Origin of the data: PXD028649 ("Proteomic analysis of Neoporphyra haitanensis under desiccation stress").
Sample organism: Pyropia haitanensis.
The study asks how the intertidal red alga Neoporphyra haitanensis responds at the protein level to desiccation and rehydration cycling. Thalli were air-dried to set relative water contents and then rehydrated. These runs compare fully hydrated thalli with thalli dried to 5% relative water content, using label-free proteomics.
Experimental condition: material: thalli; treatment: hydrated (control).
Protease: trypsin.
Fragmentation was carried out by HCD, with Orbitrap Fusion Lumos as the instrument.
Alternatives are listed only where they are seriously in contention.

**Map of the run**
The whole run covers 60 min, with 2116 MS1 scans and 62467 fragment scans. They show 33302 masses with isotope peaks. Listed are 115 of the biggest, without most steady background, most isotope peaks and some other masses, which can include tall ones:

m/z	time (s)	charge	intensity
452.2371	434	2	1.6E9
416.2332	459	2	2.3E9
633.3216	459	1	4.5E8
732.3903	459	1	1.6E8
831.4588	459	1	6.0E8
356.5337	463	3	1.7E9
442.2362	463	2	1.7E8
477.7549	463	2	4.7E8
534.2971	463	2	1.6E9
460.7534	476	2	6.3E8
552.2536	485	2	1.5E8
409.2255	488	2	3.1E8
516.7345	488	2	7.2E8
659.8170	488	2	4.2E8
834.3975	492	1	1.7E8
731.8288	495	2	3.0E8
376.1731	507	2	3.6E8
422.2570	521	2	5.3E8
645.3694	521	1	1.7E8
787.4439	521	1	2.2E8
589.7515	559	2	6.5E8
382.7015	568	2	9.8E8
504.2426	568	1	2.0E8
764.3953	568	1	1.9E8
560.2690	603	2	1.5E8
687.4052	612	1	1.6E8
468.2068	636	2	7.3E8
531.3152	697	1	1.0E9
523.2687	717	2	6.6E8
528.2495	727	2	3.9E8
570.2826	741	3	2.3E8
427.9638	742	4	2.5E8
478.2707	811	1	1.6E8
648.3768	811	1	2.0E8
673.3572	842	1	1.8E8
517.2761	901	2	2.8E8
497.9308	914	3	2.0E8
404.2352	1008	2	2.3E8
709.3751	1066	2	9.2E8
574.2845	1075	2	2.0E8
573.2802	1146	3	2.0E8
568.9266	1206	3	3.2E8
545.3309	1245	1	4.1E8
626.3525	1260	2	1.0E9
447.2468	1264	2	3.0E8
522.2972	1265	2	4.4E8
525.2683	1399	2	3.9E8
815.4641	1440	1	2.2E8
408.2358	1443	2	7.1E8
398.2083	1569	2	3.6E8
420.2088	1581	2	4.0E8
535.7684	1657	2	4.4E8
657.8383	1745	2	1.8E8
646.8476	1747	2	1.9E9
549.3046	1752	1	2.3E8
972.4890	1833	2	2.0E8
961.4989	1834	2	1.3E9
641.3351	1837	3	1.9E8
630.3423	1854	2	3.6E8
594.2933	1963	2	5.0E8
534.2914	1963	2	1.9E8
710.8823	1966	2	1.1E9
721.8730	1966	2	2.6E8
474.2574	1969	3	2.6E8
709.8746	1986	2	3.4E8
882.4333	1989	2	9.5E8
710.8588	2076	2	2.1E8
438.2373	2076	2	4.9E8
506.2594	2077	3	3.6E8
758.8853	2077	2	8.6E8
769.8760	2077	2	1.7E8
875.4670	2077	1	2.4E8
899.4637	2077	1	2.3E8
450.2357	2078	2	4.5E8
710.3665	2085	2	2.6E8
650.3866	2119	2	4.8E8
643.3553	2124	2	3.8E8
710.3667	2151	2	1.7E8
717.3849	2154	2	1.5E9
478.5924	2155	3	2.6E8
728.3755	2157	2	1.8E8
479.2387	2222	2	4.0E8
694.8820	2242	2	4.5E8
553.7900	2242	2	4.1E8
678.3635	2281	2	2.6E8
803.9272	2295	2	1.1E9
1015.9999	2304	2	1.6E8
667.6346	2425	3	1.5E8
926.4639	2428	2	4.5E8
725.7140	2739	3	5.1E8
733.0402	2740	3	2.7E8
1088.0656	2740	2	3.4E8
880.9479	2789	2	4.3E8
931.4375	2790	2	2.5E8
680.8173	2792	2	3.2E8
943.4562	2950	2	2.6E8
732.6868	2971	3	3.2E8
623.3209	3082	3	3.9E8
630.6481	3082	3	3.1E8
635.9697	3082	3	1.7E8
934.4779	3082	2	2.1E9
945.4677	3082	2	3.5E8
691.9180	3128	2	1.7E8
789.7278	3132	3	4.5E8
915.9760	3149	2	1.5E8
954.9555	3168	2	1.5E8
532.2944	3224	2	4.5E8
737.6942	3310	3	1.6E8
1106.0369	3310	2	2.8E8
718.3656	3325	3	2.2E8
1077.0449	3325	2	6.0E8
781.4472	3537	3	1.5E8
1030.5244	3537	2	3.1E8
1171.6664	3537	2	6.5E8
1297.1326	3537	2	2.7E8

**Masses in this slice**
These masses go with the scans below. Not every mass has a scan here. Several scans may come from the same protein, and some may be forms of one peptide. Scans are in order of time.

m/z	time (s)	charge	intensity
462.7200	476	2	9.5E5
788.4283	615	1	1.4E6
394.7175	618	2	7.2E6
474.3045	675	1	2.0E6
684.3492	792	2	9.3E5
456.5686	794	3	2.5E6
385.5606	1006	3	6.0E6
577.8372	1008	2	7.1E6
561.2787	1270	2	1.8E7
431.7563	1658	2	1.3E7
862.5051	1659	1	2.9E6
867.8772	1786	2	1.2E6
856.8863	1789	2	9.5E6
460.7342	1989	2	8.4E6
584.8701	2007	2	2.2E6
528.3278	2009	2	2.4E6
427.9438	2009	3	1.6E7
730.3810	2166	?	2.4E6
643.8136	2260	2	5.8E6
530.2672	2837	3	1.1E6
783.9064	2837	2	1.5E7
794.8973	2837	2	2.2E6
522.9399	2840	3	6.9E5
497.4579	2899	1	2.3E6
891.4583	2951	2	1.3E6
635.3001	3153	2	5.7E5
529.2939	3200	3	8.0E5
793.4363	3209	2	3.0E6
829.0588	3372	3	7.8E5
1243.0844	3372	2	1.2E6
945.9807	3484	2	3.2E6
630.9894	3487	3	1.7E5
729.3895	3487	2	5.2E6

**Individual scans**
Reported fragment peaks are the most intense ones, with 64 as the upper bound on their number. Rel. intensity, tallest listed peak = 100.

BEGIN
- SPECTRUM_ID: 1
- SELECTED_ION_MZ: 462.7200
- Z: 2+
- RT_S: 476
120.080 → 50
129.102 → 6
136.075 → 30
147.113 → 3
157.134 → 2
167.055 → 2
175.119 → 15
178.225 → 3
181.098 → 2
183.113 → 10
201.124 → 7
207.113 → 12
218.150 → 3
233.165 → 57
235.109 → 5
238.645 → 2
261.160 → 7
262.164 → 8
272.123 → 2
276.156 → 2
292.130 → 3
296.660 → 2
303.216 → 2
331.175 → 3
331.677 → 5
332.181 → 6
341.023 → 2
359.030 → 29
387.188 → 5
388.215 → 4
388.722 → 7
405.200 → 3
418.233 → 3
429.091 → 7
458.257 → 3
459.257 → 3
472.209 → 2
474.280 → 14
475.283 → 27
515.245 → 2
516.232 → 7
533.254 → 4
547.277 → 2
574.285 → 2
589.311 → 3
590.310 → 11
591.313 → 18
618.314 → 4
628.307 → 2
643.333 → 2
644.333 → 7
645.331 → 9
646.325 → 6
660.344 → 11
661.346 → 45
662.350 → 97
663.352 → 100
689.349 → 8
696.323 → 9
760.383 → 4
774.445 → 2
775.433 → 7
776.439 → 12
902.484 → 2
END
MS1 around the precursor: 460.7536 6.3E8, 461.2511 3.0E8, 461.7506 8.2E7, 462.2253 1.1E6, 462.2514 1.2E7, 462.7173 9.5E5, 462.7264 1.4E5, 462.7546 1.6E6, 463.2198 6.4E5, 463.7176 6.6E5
First choice: EVYQEEK
ID confidence: 85%
From: Phycobiliprotein ApcE (apcE, M9PS01, Pyropia haitanensis)
Peak annotations: 129.102 is y1-H2O, 136.075 is imm(Y), 147.113 is y1, 201.124 is a2, 276.156 is y2, 387.188 is y3-H2O, 405.200 is y3, 515.245 is y4-H2O, 516.232 is y4-NH3, 533.254 is y4, 696.323 is y5

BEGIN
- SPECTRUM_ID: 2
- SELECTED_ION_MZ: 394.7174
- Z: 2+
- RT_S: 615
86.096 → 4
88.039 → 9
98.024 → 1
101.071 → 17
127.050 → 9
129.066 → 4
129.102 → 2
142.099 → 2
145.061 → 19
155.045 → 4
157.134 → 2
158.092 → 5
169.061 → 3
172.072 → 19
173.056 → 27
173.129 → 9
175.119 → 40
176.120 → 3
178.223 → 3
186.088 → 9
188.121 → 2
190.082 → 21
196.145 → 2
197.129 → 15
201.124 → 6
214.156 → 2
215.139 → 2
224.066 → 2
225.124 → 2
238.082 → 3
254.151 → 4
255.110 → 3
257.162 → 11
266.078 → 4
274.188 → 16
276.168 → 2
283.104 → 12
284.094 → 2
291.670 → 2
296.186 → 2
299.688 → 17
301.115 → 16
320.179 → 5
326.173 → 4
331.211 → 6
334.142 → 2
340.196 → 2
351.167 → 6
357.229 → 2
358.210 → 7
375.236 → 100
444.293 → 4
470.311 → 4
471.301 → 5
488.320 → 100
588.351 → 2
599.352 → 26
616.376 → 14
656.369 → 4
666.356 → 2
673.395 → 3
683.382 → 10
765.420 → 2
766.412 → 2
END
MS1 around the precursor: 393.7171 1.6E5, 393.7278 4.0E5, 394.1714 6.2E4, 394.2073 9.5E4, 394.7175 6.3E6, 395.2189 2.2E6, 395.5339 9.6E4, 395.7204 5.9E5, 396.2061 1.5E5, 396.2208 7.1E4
First choice: DGQITVR
ID confidence: 99%
From: Phycobiliprotein ApcE (apcE, M9PS01, Pyropia haitanensis)
Peak annotations: 86.096 is imm(L/I), 88.039 is a1, 101.071 is imm(Q), 145.061 is a2, 155.045 is b2-H2O, 158.092 is y1-NH3, 173.056 is b2, 173.129 is internal-TV-CO, 175.119 is y1, 176.120 is y1 iso1, 186.088 is internal-GQ, 197.129 is internal-IT-H2O, 201.124 is internal-TV, 215.139 is internal-IT, 257.162 is y2-NH3, 274.188 is y2, 283.104 is b3-H2O, 299.688 is y5-H2O^2+, 301.115 is b3, 357.229 is y3-H2O, 358.210 is y3-NH3, 375.236 is y3, 470.311 is y4-H2O, 488.320 is y4, 599.352 is y5-NH3, 616.376 is y5, 656.369 is y6-NH3, 673.395 is y6

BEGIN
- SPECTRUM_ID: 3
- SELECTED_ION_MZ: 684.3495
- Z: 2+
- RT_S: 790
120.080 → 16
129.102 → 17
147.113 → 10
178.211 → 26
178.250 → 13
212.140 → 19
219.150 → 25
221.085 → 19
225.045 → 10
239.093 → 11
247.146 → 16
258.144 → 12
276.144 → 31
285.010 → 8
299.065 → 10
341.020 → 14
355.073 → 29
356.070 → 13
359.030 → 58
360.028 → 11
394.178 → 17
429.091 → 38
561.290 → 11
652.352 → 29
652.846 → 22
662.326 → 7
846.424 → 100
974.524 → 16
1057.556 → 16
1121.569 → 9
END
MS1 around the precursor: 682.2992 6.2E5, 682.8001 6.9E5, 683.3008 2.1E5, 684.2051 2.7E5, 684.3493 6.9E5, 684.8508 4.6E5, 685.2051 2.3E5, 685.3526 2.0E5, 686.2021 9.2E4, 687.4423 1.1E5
First choice: FVM[+15.9949]KPSLSADEK
ID confidence: 90%
From: Phycobiliprotein ApcE (apcE, M9PS01, Pyropia haitanensis)
Peak annotations: 120.080 is imm(F), 129.102 is y1-H2O, 147.113 is y1, 219.150 is a2, 247.146 is b2, 258.144 is y2-H2O, 394.178 is b3, 652.352 is precursor-CH4SO^2+, 662.326 is y6, 846.424 is y8, 974.524 is y9, 1057.556 is y10-CH4SO, 1121.569 is y10

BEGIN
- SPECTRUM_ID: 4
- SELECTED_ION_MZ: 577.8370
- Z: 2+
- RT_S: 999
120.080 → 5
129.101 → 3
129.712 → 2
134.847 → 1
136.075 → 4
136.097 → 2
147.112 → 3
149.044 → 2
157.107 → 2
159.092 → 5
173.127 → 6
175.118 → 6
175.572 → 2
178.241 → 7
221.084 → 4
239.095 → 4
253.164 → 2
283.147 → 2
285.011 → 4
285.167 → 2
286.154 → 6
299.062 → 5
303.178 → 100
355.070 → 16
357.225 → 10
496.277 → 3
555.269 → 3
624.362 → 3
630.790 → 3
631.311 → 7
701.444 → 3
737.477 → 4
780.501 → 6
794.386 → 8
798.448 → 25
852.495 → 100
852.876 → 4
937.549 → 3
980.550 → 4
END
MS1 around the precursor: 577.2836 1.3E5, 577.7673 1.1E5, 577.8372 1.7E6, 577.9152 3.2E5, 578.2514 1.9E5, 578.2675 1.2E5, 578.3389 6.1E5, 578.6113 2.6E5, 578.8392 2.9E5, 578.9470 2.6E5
First choice: SLRPGIIDQR
ID confidence: 90%
From: Phycobiliprotein ApcE (apcE, M9PS01, Pyropia haitanensis)
Peak annotations: 157.107 is y1-H2O, 173.127 is a2, 175.118 is y1, 285.167 is y2-H2O, 286.154 is y2-NH3, 303.178 is y2, 357.225 is b3, 496.277 is internal-PGIID, 798.448 is y7, 852.495 is b8, 980.550 is b9

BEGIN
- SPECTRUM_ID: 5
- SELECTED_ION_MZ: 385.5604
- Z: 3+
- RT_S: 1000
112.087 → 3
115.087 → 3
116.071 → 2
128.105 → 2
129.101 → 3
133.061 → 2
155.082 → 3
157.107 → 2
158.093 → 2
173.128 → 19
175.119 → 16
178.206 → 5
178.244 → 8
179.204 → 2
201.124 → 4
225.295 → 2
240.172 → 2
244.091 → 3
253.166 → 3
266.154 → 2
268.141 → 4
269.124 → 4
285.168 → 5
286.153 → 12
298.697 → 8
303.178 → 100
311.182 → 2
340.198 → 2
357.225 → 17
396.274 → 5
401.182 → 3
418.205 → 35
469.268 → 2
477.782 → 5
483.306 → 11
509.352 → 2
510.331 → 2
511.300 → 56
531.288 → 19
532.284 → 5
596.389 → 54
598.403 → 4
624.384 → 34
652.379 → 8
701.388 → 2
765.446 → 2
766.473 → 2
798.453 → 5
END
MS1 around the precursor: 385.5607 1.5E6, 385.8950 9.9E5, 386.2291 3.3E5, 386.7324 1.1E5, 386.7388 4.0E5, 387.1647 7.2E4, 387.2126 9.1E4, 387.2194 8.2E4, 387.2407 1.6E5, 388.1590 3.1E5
The same neutral mass as scan 4, at another charge and at about the same time. Recurring here: scan 4's b3, y1, y2 and y7.
First choice: SLRPGIIDQR
ID confidence: 99%
From: Phycobiliprotein ApcE (apcE, M9PS01, Pyropia haitanensis)
Peak annotations: 112.087 is imm(R-NH3), 155.082 is internal-PG, 158.093 is y1-NH3, 173.128 is a2, 175.119 is y1, 201.124 is b2, 285.168 is y2-H2O, 286.153 is y2-NH3, 303.178 is y2, 311.182 is internal-RPG, 340.198 is b3-NH3, 357.225 is b3, 401.182 is y3-NH3, 418.205 is y3, 469.268 is y8-NH3^2+, 477.782 is y8^2+, 483.306 is a5, 511.300 is b5, 531.288 is y4, 596.389 is a6, 624.384 is b6, 701.388 is y6, 798.453 is y7

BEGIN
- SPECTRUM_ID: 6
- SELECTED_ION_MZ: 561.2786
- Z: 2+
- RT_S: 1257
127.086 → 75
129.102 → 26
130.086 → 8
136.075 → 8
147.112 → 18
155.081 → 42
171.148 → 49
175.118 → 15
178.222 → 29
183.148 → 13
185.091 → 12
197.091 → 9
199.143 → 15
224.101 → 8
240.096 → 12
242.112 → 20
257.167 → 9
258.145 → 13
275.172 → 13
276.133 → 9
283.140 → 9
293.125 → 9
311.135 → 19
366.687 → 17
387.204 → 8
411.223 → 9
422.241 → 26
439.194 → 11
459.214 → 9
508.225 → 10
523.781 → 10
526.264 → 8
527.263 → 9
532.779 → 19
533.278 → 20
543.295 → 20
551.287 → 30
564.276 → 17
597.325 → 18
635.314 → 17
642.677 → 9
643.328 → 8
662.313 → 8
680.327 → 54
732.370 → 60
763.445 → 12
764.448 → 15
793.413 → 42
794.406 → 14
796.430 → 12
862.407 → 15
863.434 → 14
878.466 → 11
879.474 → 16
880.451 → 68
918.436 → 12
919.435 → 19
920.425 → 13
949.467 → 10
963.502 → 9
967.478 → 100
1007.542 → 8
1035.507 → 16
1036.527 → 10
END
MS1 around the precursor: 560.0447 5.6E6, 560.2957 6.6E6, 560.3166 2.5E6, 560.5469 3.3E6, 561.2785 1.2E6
First choice: GPSSLEEFQK
ID confidence: 99%
From: Phycobiliprotein ApcE (apcE, M9PS01, Pyropia haitanensis)
Peak annotations: 127.086 is a2, 129.102 is y1-H2O, 130.086 is y1-NH3, 147.112 is y1, 155.081 is b2, 185.091 is internal-PS, 224.101 is b3-H2O, 242.112 is b3, 258.145 is y2-NH3, 275.172 is y2, 276.133 is internal-FQ, 311.135 is b4-H2O, 422.241 is y3, 533.278 is y4-H2O, 551.287 is y4, 662.313 is y5-H2O, 680.327 is y5, 793.413 is y6, 880.451 is y7, 949.467 is y8-H2O, 967.478 is y8
Another precursor seems to contribute: VVDPLARPIDDKGEPASNSTR (4+), giving 175.118 is y1, 199.143 is b2, 411.223 is b4, 564.276 is y5, 635.314 is y6, 732.370 is y7, 918.436 is y9

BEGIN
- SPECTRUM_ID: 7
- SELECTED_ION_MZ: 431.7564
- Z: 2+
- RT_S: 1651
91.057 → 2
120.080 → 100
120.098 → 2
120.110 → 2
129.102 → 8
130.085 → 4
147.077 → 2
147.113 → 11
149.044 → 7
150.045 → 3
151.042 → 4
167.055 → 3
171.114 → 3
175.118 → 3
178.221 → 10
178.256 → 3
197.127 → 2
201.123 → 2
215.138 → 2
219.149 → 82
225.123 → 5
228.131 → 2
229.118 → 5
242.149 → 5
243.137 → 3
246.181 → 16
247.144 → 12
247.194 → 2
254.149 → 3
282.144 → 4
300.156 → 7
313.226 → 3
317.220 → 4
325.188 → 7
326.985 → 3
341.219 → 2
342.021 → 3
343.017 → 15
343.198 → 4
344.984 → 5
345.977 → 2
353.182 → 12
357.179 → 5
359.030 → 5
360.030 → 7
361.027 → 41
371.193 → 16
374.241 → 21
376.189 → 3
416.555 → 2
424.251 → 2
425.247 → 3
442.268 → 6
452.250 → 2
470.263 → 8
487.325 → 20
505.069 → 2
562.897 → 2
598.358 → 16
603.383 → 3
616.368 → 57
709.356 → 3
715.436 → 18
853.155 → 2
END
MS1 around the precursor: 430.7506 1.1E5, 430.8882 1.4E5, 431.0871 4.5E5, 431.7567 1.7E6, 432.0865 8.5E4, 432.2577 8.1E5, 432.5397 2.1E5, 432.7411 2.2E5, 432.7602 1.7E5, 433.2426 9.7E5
First choice: FVELGAVK
ID confidence: 99%
From: Phycobiliprotein ApcE (apcE, M9PS01, Pyropia haitanensis)
Peak annotations: 120.080 is imm(F), 129.102 is y1-H2O, 130.085 is y1-NH3, 147.113 is y1, 171.114 is internal-LG, 201.123 is internal-VE-CO, 215.138 is internal-EL-CO, 219.149 is a2, 225.123 is internal-EL-H2O, 229.118 is internal-VE, 242.149 is internal-LGA, 243.137 is internal-EL, 246.181 is y2, 247.144 is b2, 282.144 is internal-ELG-H2O, 300.156 is internal-ELG, 317.220 is y3, 341.219 is internal-LGAV, 371.193 is internal-ELGA, 374.241 is y4, 376.189 is b3, 487.325 is y5, 598.358 is y6-H2O, 616.368 is y6, 715.436 is y7

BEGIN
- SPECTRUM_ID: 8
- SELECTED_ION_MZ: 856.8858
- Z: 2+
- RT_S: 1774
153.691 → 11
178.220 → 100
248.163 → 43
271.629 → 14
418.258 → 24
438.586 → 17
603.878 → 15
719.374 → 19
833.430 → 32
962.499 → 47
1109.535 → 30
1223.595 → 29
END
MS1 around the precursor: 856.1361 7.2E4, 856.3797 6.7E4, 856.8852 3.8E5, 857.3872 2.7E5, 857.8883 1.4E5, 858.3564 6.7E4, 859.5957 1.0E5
First choice: ADSSENFENSVDAVTK
ID confidence: 90%
From: Phycobiliprotein ApcE (apcE, M9PS01, Pyropia haitanensis)
Peak annotations: 248.163 is y2, 418.258 is y4, 719.374 is y7, 833.430 is y8, 1109.535 is y10, 1223.595 is y11

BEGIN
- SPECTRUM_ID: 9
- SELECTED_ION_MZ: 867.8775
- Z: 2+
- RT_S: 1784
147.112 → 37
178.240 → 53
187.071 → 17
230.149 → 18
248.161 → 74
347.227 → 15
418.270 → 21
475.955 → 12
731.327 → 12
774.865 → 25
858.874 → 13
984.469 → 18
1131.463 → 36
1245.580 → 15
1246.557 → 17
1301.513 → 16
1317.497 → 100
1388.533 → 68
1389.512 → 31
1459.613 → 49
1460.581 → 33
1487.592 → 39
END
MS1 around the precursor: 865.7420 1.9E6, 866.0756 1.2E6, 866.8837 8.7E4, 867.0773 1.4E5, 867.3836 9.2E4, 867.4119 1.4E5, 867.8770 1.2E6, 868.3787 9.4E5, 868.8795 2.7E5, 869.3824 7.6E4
Compared with scan 8, the neutral mass is about 21.98 Da heavier. Recurring here: that scan's y2 and y4. Moved by the same mass: scan 8's y11 to 1245.580.
First choice: ADSSENFENSVDAVTK with a sodium ion in place of a proton (+21.982 Da); the site is not settled
ID confidence: 90%
From: Phycobiliprotein ApcE (apcE, M9PS01, Pyropia haitanensis)
Peak annotations: 147.112 is y1, 187.071 is b2, 230.149 is y2-H2O, 248.161 is y2, 347.227 is y3, 418.270 is y4, 731.327 is y13^2+, 858.874 is precursor-H2O^2+, 984.469 is y9, 1245.580 is y11, 1317.497 is b12, 1388.533 is b13, 1487.592 is b14

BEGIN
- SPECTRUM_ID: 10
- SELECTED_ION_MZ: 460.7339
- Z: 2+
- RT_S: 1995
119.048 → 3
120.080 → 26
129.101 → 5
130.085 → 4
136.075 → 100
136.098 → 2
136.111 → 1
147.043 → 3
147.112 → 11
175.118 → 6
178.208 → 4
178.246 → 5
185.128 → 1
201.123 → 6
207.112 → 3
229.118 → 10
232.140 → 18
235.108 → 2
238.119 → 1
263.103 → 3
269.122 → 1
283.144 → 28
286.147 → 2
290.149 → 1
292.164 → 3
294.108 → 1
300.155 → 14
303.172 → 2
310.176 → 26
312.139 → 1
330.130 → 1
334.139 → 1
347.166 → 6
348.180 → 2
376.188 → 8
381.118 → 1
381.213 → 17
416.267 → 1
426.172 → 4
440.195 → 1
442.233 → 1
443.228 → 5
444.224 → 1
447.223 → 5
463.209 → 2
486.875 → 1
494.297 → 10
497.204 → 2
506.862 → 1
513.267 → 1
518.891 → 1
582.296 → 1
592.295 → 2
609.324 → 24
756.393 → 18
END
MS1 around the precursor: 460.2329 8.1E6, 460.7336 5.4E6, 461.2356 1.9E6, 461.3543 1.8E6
First choice: YFDIAYK via the M+1 peak
ID confidence: 99%
From: Phycobiliprotein ApcE (apcE, M9PS01, Pyropia haitanensis)
Peak annotations: 120.080 is imm(F), 129.101 is y1-H2O, 130.085 is y1-NH3, 136.075 is imm(Y), 147.112 is y1, 185.128 is internal-IA, 201.123 is internal-DI-CO, 207.112 is internal-AY-CO, 229.118 is internal-DI, 235.108 is internal-AY, 263.103 is internal-FD, 283.144 is a2, 292.164 is y2-H2O, 300.155 is internal-DIA, 310.176 is y2, 376.188 is internal-FDI, 381.213 is y3, 447.223 is internal-FDIA, 494.297 is y4, 592.295 is y5-NH3, 609.324 is y5, 756.393 is y6

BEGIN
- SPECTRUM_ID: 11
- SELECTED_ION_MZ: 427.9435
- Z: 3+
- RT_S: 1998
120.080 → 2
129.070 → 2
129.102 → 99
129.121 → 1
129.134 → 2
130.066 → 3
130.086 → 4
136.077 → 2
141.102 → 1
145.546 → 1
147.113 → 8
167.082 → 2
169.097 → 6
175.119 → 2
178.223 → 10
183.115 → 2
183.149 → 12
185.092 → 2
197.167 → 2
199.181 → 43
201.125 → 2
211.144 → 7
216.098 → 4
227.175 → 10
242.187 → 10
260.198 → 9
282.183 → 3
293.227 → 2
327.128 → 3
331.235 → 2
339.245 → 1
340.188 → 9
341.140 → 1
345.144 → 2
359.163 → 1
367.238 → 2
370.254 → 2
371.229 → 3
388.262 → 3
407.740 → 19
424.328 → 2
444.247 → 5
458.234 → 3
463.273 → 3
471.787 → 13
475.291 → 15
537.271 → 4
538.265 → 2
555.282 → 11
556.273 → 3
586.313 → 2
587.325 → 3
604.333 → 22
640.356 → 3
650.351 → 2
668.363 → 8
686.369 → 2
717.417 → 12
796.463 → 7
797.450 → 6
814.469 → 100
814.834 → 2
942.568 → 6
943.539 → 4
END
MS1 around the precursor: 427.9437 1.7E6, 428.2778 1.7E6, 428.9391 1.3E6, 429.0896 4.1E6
First choice: LILKPIESQLK
ID confidence: 50%
Other possibilities: LLLKPIESQLK 50%
From: Phycobiliprotein ApcE (apcE, M9PS01, Pyropia haitanensis)
Peak annotations, assuming the first: 129.102 is y1-H2O, 130.086 is y1-NH3, 147.113 is y1, 183.149 is internal-PI-CO, 199.181 is a2, 211.144 is internal-PI, 216.098 is internal-SQ, 227.175 is b2, 242.187 is y2-H2O, 260.198 is y2, 331.235 is b6-NH3^2+, 340.188 is internal-PIE, 345.144 is internal-ESQ, 371.229 is y3-NH3, 388.262 is y3, 407.740 is y7^2+, 463.273 is y8-NH3^2+, 471.787 is y8^2+, 475.291 is y4, 555.282 is internal-PIESQ, 604.333 is y5, 668.363 is internal-PIESQL, 717.417 is y6, 796.463 is y7-H2O, 797.450 is y7-NH3, 814.469 is y7, 942.568 is y8

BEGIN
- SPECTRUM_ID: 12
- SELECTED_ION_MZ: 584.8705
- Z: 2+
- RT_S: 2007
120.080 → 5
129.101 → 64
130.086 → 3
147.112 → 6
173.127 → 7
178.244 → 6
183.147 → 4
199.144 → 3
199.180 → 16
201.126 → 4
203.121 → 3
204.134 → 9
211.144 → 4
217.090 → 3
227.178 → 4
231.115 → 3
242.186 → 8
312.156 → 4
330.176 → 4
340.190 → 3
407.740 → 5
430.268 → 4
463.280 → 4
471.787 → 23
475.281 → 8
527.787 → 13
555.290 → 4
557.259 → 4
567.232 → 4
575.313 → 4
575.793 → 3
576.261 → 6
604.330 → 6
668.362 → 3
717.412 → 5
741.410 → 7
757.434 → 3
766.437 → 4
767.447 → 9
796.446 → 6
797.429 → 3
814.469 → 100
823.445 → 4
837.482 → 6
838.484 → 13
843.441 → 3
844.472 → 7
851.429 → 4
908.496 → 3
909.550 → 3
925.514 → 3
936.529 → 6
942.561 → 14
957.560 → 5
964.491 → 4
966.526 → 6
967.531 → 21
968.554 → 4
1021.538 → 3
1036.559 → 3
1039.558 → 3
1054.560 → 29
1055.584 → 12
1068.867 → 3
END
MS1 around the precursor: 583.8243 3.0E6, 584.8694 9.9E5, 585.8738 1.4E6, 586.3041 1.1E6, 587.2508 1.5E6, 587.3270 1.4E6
First choice: ILKPIESQLK
ID confidence: 50%
Other possibilities: LLKPIESQLK 50%
From: Phycobiliprotein ApcE (apcE, M9PS01, Pyropia haitanensis)
Peak annotations, assuming the first: 129.101 is y1-H2O, 130.086 is y1-NH3, 147.112 is y1, 199.180 is a2, 227.178 is b2, 242.186 is y2-H2O, 340.190 is internal-PIE, 407.740 is y7^2+, 463.280 is y8-NH3^2+, 471.787 is y8^2+, 475.281 is y4, 604.330 is y5, 668.362 is internal-PIESQL, 717.412 is y6, 796.446 is y7-H2O, 797.429 is y7-NH3, 814.469 is y7, 909.550 is b8, 942.561 is y8

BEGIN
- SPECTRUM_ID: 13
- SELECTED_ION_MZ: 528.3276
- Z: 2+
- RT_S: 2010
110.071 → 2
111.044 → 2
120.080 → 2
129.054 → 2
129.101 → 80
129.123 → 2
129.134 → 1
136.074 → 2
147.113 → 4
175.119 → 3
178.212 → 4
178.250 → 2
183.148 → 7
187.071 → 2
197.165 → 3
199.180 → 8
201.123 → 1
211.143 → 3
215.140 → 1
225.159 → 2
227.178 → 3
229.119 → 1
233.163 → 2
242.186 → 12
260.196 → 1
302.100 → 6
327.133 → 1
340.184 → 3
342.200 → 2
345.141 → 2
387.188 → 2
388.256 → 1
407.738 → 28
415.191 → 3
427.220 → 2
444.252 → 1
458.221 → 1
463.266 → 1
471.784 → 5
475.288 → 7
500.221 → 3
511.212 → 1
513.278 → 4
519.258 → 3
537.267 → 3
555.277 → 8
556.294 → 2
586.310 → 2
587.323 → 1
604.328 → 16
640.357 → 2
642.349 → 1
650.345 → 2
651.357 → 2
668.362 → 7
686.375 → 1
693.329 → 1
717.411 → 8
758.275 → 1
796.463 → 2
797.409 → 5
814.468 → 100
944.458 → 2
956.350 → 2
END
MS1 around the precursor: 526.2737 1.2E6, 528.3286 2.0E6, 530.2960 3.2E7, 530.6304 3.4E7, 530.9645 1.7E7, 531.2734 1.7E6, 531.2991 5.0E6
First choice: LKPIESQLK
ID confidence: 99%
From: Phycobiliprotein ApcE (apcE, M9PS01, Pyropia haitanensis)
Peak annotations: 129.101 is y1-H2O, 147.113 is y1, 183.148 is internal-PI-CO, 211.143 is internal-PI, 225.159 is b2-NH3, 242.186 is b2, 260.196 is y2, 340.184 is internal-PIE, 345.141 is internal-ESQ, 388.256 is y3, 407.738 is y7^2+, 427.220 is internal-PIES, 458.221 is internal-IESQ, 463.266 is y8-NH3^2+, 471.784 is y8^2+, 475.288 is y4, 555.277 is internal-PIESQ, 604.328 is y5, 668.362 is internal-PIESQL, 717.411 is y6, 796.463 is b7, 814.468 is y7

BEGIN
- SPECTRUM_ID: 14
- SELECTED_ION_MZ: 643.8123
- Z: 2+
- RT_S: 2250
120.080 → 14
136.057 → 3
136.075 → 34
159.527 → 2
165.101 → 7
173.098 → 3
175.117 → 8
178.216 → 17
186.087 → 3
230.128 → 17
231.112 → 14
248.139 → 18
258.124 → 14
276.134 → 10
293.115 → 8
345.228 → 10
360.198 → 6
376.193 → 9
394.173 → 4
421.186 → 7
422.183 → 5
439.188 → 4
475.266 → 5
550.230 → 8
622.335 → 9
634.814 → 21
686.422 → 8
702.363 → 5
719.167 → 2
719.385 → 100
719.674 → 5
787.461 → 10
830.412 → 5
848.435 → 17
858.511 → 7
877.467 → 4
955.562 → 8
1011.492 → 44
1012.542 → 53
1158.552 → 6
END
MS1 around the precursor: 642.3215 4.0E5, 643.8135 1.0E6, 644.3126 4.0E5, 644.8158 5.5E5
First choice: QFYEPFVNSR
ID confidence: 99%
From: Phycobiliprotein ApcE (apcE, M9PS01, Pyropia haitanensis)
Peak annotations: 120.080 is imm(F), 136.075 is imm(Y), 175.117 is y1, 248.139 is a2, 258.124 is b2-H2O, 276.134 is b2, 293.115 is internal-YE, 360.198 is y6^2+, 376.193 is y3, 421.186 is b3-H2O, 475.266 is y4, 550.230 is b4-H2O, 622.335 is y5, 634.814 is precursor-H2O^2+, 702.363 is y6-NH3, 719.385 is y6, 830.412 is y7-H2O, 848.435 is y7, 1011.492 is y8, 1158.552 is y9

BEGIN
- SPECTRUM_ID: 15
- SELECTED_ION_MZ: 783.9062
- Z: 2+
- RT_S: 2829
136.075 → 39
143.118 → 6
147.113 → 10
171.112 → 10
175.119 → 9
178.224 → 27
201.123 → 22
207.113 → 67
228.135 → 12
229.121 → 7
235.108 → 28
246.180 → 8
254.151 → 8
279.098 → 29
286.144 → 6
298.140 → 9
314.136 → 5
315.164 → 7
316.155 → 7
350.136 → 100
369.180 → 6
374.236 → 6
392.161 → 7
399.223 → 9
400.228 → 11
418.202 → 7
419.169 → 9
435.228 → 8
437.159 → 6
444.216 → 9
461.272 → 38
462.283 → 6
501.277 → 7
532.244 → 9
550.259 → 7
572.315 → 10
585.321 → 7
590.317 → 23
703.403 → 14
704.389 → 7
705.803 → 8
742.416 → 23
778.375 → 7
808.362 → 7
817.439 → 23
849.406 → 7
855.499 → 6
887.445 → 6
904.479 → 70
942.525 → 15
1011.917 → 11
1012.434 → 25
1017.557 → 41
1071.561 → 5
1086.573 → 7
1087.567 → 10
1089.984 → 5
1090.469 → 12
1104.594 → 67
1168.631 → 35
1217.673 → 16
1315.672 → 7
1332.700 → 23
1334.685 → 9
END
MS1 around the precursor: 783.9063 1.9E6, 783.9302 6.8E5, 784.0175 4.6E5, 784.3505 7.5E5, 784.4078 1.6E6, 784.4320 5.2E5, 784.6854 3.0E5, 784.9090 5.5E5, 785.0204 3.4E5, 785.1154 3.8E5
First choice: AYDLSLSNLESQVK
ID confidence: 99%
From: Phycobiliprotein ApcE (apcE, M9PS01, Pyropia haitanensis)
Peak annotations: 136.075 is imm(Y), 147.113 is y1, 201.123 is internal-LS, 207.113 is a2, 228.135 is internal-NL, 235.108 is b2, 246.180 is y2, 279.098 is internal-YD, 315.164 is internal-LSN, 350.136 is b3, 374.236 is y3, 461.272 is y4, 532.244 is b5-H2O, 550.259 is b5, 572.315 is y5-H2O, 590.317 is y5, 703.403 is y6, 817.439 is y7, 887.445 is y8-NH3, 904.479 is y8, 1017.557 is y9, 1086.573 is y10-H2O, 1087.567 is y10-NH3, 1104.594 is y10, 1217.673 is y11, 1315.672 is y12-NH3, 1332.700 is y12

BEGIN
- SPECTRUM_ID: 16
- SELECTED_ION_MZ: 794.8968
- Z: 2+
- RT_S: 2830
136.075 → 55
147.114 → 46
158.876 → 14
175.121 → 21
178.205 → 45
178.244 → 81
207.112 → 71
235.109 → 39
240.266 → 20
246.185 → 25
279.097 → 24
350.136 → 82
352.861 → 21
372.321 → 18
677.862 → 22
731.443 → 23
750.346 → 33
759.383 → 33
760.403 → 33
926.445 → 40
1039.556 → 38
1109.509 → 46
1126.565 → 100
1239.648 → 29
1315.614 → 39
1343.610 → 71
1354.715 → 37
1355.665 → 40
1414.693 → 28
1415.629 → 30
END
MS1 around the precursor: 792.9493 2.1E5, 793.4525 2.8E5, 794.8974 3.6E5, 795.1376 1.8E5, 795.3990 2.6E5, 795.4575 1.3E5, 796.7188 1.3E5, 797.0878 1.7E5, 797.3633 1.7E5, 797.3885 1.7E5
Compared with scan 15, the neutral mass is about 21.98 Da heavier. Shared peaks include that scan's b2, b3, y1 and y2. Moved by the same mass: scan 15's y8 to 926.445, y9 to 1039.556, y10 to 1126.565, y11 to 1239.648.
First choice: AYDLSLSNLESQVK + a sodium ion in place of a proton (+21.982 Da) (site open)
ID confidence: 90%
From: Phycobiliprotein ApcE (apcE, M9PS01, Pyropia haitanensis)
Peak annotations: 136.075 is imm(Y), 147.114 is y1, 207.112 is a2, 235.109 is b2, 246.185 is y2, 279.097 is internal-YD, 350.136 is b3, 759.383 is y13^2+, 926.445 is y8, 1039.556 is y9, 1126.565 is y10, 1239.648 is y11, 1315.614 is a12, 1343.610 is b12, 1354.715 is y12

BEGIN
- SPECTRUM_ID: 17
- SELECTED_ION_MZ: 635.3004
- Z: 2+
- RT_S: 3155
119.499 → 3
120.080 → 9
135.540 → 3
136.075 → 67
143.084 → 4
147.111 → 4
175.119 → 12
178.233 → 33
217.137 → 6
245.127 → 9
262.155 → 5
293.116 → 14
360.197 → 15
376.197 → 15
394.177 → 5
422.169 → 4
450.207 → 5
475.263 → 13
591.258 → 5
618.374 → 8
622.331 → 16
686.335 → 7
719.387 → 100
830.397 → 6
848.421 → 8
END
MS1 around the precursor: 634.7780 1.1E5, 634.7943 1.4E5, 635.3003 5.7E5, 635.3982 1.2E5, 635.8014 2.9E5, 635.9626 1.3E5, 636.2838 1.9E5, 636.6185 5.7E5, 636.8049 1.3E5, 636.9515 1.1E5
Compared with scan 14, the neutral mass is about 17.02 Da lighter. Shared peaks include scan 14's y1, y3, y4, y5, y6, y6^2+ and y7.
First choice: [-17.0265]-QFYEPFVNSR
ID confidence: 99%
From: Phycobiliprotein ApcE (apcE, M9PS01, Pyropia haitanensis)
Peak annotations: 120.080 is imm(F), 136.075 is imm(Y), 175.119 is y1, 245.127 is y2-NH3, 262.155 is y2, 293.116 is internal-YE, 360.197 is y6^2+, 376.197 is y3, 394.177 is a3, 422.169 is b3, 475.263 is y4, 622.331 is y5, 719.387 is y6, 848.421 is y7

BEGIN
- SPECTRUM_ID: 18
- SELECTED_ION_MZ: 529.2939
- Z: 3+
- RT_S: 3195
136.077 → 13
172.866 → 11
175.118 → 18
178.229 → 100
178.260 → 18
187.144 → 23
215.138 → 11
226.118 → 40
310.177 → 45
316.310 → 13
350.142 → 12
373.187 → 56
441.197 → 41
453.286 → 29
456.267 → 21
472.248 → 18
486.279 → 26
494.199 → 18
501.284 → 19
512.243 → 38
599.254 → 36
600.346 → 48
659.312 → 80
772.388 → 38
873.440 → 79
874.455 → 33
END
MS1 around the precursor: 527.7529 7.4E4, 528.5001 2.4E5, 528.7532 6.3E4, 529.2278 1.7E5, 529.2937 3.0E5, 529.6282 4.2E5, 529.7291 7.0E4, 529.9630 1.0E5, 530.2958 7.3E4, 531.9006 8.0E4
First choice: KVPQFITLFSDYK
ID confidence: 99%
From: Phycobiliprotein ApcE (apcE, M9PS01, Pyropia haitanensis)
Peak annotations: 136.077 is imm(Y), 187.144 is internal-IT-CO, 215.138 is internal-IT, 226.118 is internal-PQ, 310.177 is y2, 373.187 is internal-PQF, 453.286 is b4, 512.243 is y4, 600.346 is b5, 659.312 is y5, 772.388 is y6, 873.440 is y7

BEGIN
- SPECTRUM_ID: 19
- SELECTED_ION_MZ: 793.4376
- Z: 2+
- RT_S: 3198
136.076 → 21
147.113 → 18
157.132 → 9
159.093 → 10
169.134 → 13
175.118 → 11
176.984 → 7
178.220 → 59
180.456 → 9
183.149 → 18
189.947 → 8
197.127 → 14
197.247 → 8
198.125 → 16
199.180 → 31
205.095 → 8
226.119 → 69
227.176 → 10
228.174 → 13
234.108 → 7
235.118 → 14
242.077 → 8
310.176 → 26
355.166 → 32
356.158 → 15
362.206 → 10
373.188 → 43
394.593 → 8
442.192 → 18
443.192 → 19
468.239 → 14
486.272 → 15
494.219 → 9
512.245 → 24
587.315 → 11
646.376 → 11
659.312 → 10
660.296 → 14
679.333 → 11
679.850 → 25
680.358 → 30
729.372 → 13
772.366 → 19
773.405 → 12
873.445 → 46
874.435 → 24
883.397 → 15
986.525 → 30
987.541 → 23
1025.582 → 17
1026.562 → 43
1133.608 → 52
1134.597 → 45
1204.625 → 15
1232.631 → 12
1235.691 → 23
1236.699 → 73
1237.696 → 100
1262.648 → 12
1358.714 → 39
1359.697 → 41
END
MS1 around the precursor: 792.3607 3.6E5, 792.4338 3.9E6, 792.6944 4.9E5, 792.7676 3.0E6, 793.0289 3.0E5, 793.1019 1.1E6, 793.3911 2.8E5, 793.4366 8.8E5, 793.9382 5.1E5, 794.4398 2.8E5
Same neutral mass as scan 18, at another charge and at about the same time. Shared peaks include that scan's y2, y4, y5 and y7.
First choice: KVPQFITLFSDYK
ID confidence: 99%
From: Phycobiliprotein ApcE (apcE, M9PS01, Pyropia haitanensis)
Peak annotations: 136.076 is imm(Y), 147.113 is y1, 228.174 is b2, 310.176 is y2, 373.188 is internal-PQF, 486.272 is internal-PQFI, 494.219 is y4-H2O, 512.245 is y4, 659.312 is y5, 679.850 is y11^2+, 873.445 is y7, 986.525 is y8, 1133.608 is y9, 1358.714 is y11

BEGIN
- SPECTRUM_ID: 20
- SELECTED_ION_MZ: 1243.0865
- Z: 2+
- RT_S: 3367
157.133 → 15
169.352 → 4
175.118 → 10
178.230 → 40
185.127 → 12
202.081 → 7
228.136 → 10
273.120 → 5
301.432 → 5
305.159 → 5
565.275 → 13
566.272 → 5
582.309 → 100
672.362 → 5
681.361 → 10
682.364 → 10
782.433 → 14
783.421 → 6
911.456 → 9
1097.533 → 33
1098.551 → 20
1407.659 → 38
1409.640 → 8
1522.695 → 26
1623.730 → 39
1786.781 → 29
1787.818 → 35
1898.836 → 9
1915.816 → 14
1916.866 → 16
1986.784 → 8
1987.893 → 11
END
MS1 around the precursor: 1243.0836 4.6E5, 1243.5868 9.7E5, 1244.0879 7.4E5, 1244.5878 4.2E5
First choice: AILNSAEYTDYFGEETVPYFR
ID confidence: 99%
From: Phycobiliprotein ApcE (apcE, M9PS01, Pyropia haitanensis)
Peak annotations: 157.133 is a2, 175.118 is y1, 185.127 is b2, 202.081 is internal-NS, 273.120 is internal-NSA, 305.159 is y2-NH3, 565.275 is y4-NH3, 582.309 is y4, 681.361 is y5, 782.433 is y6, 911.456 is y7, 1097.533 is y9, 1407.659 is y11, 1522.695 is y12, 1623.730 is y13, 1786.781 is y14, 1898.836 is y15-NH3, 1915.816 is y15

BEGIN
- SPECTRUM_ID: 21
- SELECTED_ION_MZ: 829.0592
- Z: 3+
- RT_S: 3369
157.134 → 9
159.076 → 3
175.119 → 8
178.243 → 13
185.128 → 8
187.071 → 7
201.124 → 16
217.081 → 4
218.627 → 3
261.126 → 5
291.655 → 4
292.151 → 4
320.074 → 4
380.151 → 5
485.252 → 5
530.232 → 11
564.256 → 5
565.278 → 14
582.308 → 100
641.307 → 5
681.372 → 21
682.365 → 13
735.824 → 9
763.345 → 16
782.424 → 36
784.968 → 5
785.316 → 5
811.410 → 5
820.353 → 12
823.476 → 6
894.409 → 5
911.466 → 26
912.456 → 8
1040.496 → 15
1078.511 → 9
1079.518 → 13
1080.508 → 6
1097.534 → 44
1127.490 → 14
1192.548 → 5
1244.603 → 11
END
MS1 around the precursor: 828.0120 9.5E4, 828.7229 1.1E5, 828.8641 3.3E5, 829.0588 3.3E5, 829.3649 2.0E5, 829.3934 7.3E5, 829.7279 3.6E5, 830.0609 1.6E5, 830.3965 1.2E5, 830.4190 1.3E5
The same neutral mass as scan 20, in a different charge state and at about the same time. The peaks in common include scan 20's b2, y1, y4, y5, y6, y7 and y9.
First choice: AILNSAEYTDYFGEETVPYFR
ID confidence: 99%
From: Phycobiliprotein ApcE (apcE, M9PS01, Pyropia haitanensis)
Peak annotations: 157.134 is a2, 159.076 is internal-SA, 175.119 is y1, 185.128 is b2, 187.071 is internal-GE, 201.124 is internal-TV, 217.081 is internal-TD, 261.126 is internal-PY, 291.655 is y4^2+, 485.252 is y3, 565.278 is y4-NH3, 582.308 is y4, 681.372 is y5, 782.424 is y6, 911.466 is y7, 1040.496 is y8, 1078.511 is b10, 1079.518 is y9-H2O, 1080.508 is y9-NH3, 1097.534 is y9, 1244.603 is y10

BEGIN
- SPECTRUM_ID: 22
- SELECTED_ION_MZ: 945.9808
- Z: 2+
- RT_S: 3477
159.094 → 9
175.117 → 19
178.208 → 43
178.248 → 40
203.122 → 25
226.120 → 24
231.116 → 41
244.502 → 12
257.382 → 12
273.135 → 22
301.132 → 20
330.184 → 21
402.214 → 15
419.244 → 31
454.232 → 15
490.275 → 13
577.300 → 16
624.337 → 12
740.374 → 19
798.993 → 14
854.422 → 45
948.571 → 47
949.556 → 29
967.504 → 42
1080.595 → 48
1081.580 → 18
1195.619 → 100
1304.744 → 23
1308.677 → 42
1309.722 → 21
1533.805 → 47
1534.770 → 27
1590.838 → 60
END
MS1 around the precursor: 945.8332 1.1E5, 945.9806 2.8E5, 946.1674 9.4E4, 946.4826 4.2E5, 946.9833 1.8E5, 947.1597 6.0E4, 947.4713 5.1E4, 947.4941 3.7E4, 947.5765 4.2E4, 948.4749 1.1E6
First choice: NWGPQIDLLNYSAPFR
ID confidence: 99%
From: Phycobiliprotein ApcE (apcE, M9PS01, Pyropia haitanensis)
Peak annotations: 159.094 is imm(W), 175.117 is y1, 226.120 is internal-PQ, 273.135 is a2, 301.132 is b2, 402.214 is y3-NH3, 419.244 is y3, 454.232 is internal-PQID, 490.275 is y4, 577.300 is y5, 740.374 is y6, 854.422 is y7, 967.504 is y8, 1080.595 is y9, 1195.619 is y10, 1308.677 is y11, 1533.805 is y13, 1590.838 is y14

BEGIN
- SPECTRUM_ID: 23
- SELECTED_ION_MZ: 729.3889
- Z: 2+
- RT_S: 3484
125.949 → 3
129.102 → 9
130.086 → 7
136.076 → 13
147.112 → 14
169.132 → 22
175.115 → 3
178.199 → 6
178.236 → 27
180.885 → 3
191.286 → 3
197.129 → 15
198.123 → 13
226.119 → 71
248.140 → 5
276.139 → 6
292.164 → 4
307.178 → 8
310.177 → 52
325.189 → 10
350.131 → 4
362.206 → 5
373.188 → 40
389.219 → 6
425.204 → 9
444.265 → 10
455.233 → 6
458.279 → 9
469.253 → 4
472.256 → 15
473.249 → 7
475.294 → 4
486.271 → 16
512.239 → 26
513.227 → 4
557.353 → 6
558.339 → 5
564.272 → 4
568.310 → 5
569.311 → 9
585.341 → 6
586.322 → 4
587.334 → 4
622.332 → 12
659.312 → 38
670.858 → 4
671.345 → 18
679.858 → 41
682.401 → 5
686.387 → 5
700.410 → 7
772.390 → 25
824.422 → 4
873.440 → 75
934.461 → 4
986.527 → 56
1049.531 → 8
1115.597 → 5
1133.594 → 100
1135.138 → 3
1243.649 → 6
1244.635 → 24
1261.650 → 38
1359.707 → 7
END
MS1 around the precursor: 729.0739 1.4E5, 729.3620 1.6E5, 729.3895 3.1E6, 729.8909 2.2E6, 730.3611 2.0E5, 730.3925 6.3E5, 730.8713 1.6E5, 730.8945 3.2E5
Relative to scan 18, this peptide measures about 128.10 Da lighter. The peaks in common include that scan's y2, y4, y5, y6 and y7. Shifted by that mass: scan 18's b4 to 325.189 (b3 here), b5 to 472.256 (b4 here).
First choice: VPQFITLFSDYK
ID confidence: 99%
From: Phycobiliprotein ApcE (apcE, M9PS01, Pyropia haitanensis)
Peak annotations: 129.102 is y1-H2O, 130.086 is y1-NH3, 136.076 is imm(Y), 147.112 is y1, 169.132 is a2, 197.129 is b2, 198.123 is internal-PQ-CO, 226.119 is internal-PQ, 307.178 is b3-H2O, 310.177 is y2, 325.189 is b3, 362.206 is internal-FIT, 373.188 is internal-PQF, 389.219 is internal-QFI, 425.204 is y3, 444.265 is a4, 455.233 is b4-NH3, 472.256 is b4, 475.294 is internal-FITL, 486.271 is internal-PQFI, 512.239 is y4, 568.310 is b5-NH3, 585.341 is b5, 622.332 is y10-H2O^2+, 659.312 is y5, 670.858 is y11-H2O^2+, 671.345 is y11-NH3^2+, 679.858 is y11^2+, 686.387 is b6, 700.410 is internal-PQFITL, 772.390 is y6, 873.440 is y7, 986.527 is y8, 1133.594 is y9, 1243.649 is y10-H2O, 1244.635 is y10-NH3, 1261.650 is y10

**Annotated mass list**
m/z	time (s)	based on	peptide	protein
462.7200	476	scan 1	EVYQEEK	apcE
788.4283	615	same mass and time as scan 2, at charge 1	DGQITVR	apcE
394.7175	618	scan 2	DGQITVR	apcE
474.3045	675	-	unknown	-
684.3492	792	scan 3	FVM[+15.9949]KPSLSADEK	apcE
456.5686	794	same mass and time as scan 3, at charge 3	FVM[+15.9949]KPSLSADEK	apcE
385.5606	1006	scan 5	SLRPGIIDQR	apcE
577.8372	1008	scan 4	SLRPGIIDQR	apcE
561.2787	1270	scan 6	GPSSLEEFQK	apcE
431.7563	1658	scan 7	FVELGAVK	apcE
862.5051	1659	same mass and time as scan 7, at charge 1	FVELGAVK	apcE
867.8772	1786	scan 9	ADSSENFENSVDAVTK with a sodium ion in place of a proton (+21.982 Da) (unlocalised)	apcE
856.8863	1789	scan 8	ADSSENFENSVDAVTK	apcE
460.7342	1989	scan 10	YFDIAYK via the M+1 peak	apcE
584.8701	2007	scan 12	ILKPIESQLK (I or L uncertain)	apcE
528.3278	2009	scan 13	LKPIESQLK	apcE
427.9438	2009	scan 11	LILKPIESQLK (I or L uncertain)	apcE
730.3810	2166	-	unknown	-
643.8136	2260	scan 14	QFYEPFVNSR	apcE
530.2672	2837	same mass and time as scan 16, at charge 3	AYDLSLSNLESQVK plus a sodium ion in place of a proton (+21.982 Da), site not determined	apcE
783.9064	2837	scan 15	AYDLSLSNLESQVK	apcE
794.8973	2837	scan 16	AYDLSLSNLESQVK + a sodium ion in place of a proton (+21.982 Da) (site open)	apcE
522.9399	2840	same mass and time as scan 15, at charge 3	AYDLSLSNLESQVK	apcE
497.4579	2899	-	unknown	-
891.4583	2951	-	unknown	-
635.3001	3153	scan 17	[-17.0265]-QFYEPFVNSR	apcE
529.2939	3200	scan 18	KVPQFITLFSDYK	apcE
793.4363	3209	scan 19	KVPQFITLFSDYK	apcE
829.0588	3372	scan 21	AILNSAEYTDYFGEETVPYFR	apcE
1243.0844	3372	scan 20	AILNSAEYTDYFGEETVPYFR	apcE
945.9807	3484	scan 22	NWGPQIDLLNYSAPFR	apcE
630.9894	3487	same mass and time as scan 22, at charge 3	NWGPQIDLLNYSAPFR	apcE
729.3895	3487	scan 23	VPQFITLFSDYK	apcE

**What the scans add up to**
- Scans 1, 2, 3, 4, 5, 6, 7, 8, 9, 10, 11, 12, 13, 14, 15, 16, 17, 18, 19, 20, 21, 22 and 23: 17 peptides of Phycobiliprotein ApcE (apcE, M9PS01, Pyropia haitanensis). These scans cover residues 264-275, 294-307, 329-338, 351-360, 376-396, 407-435, 519-534, 544-568, 615-621, 661-670 and 682-689 of its 886 residues.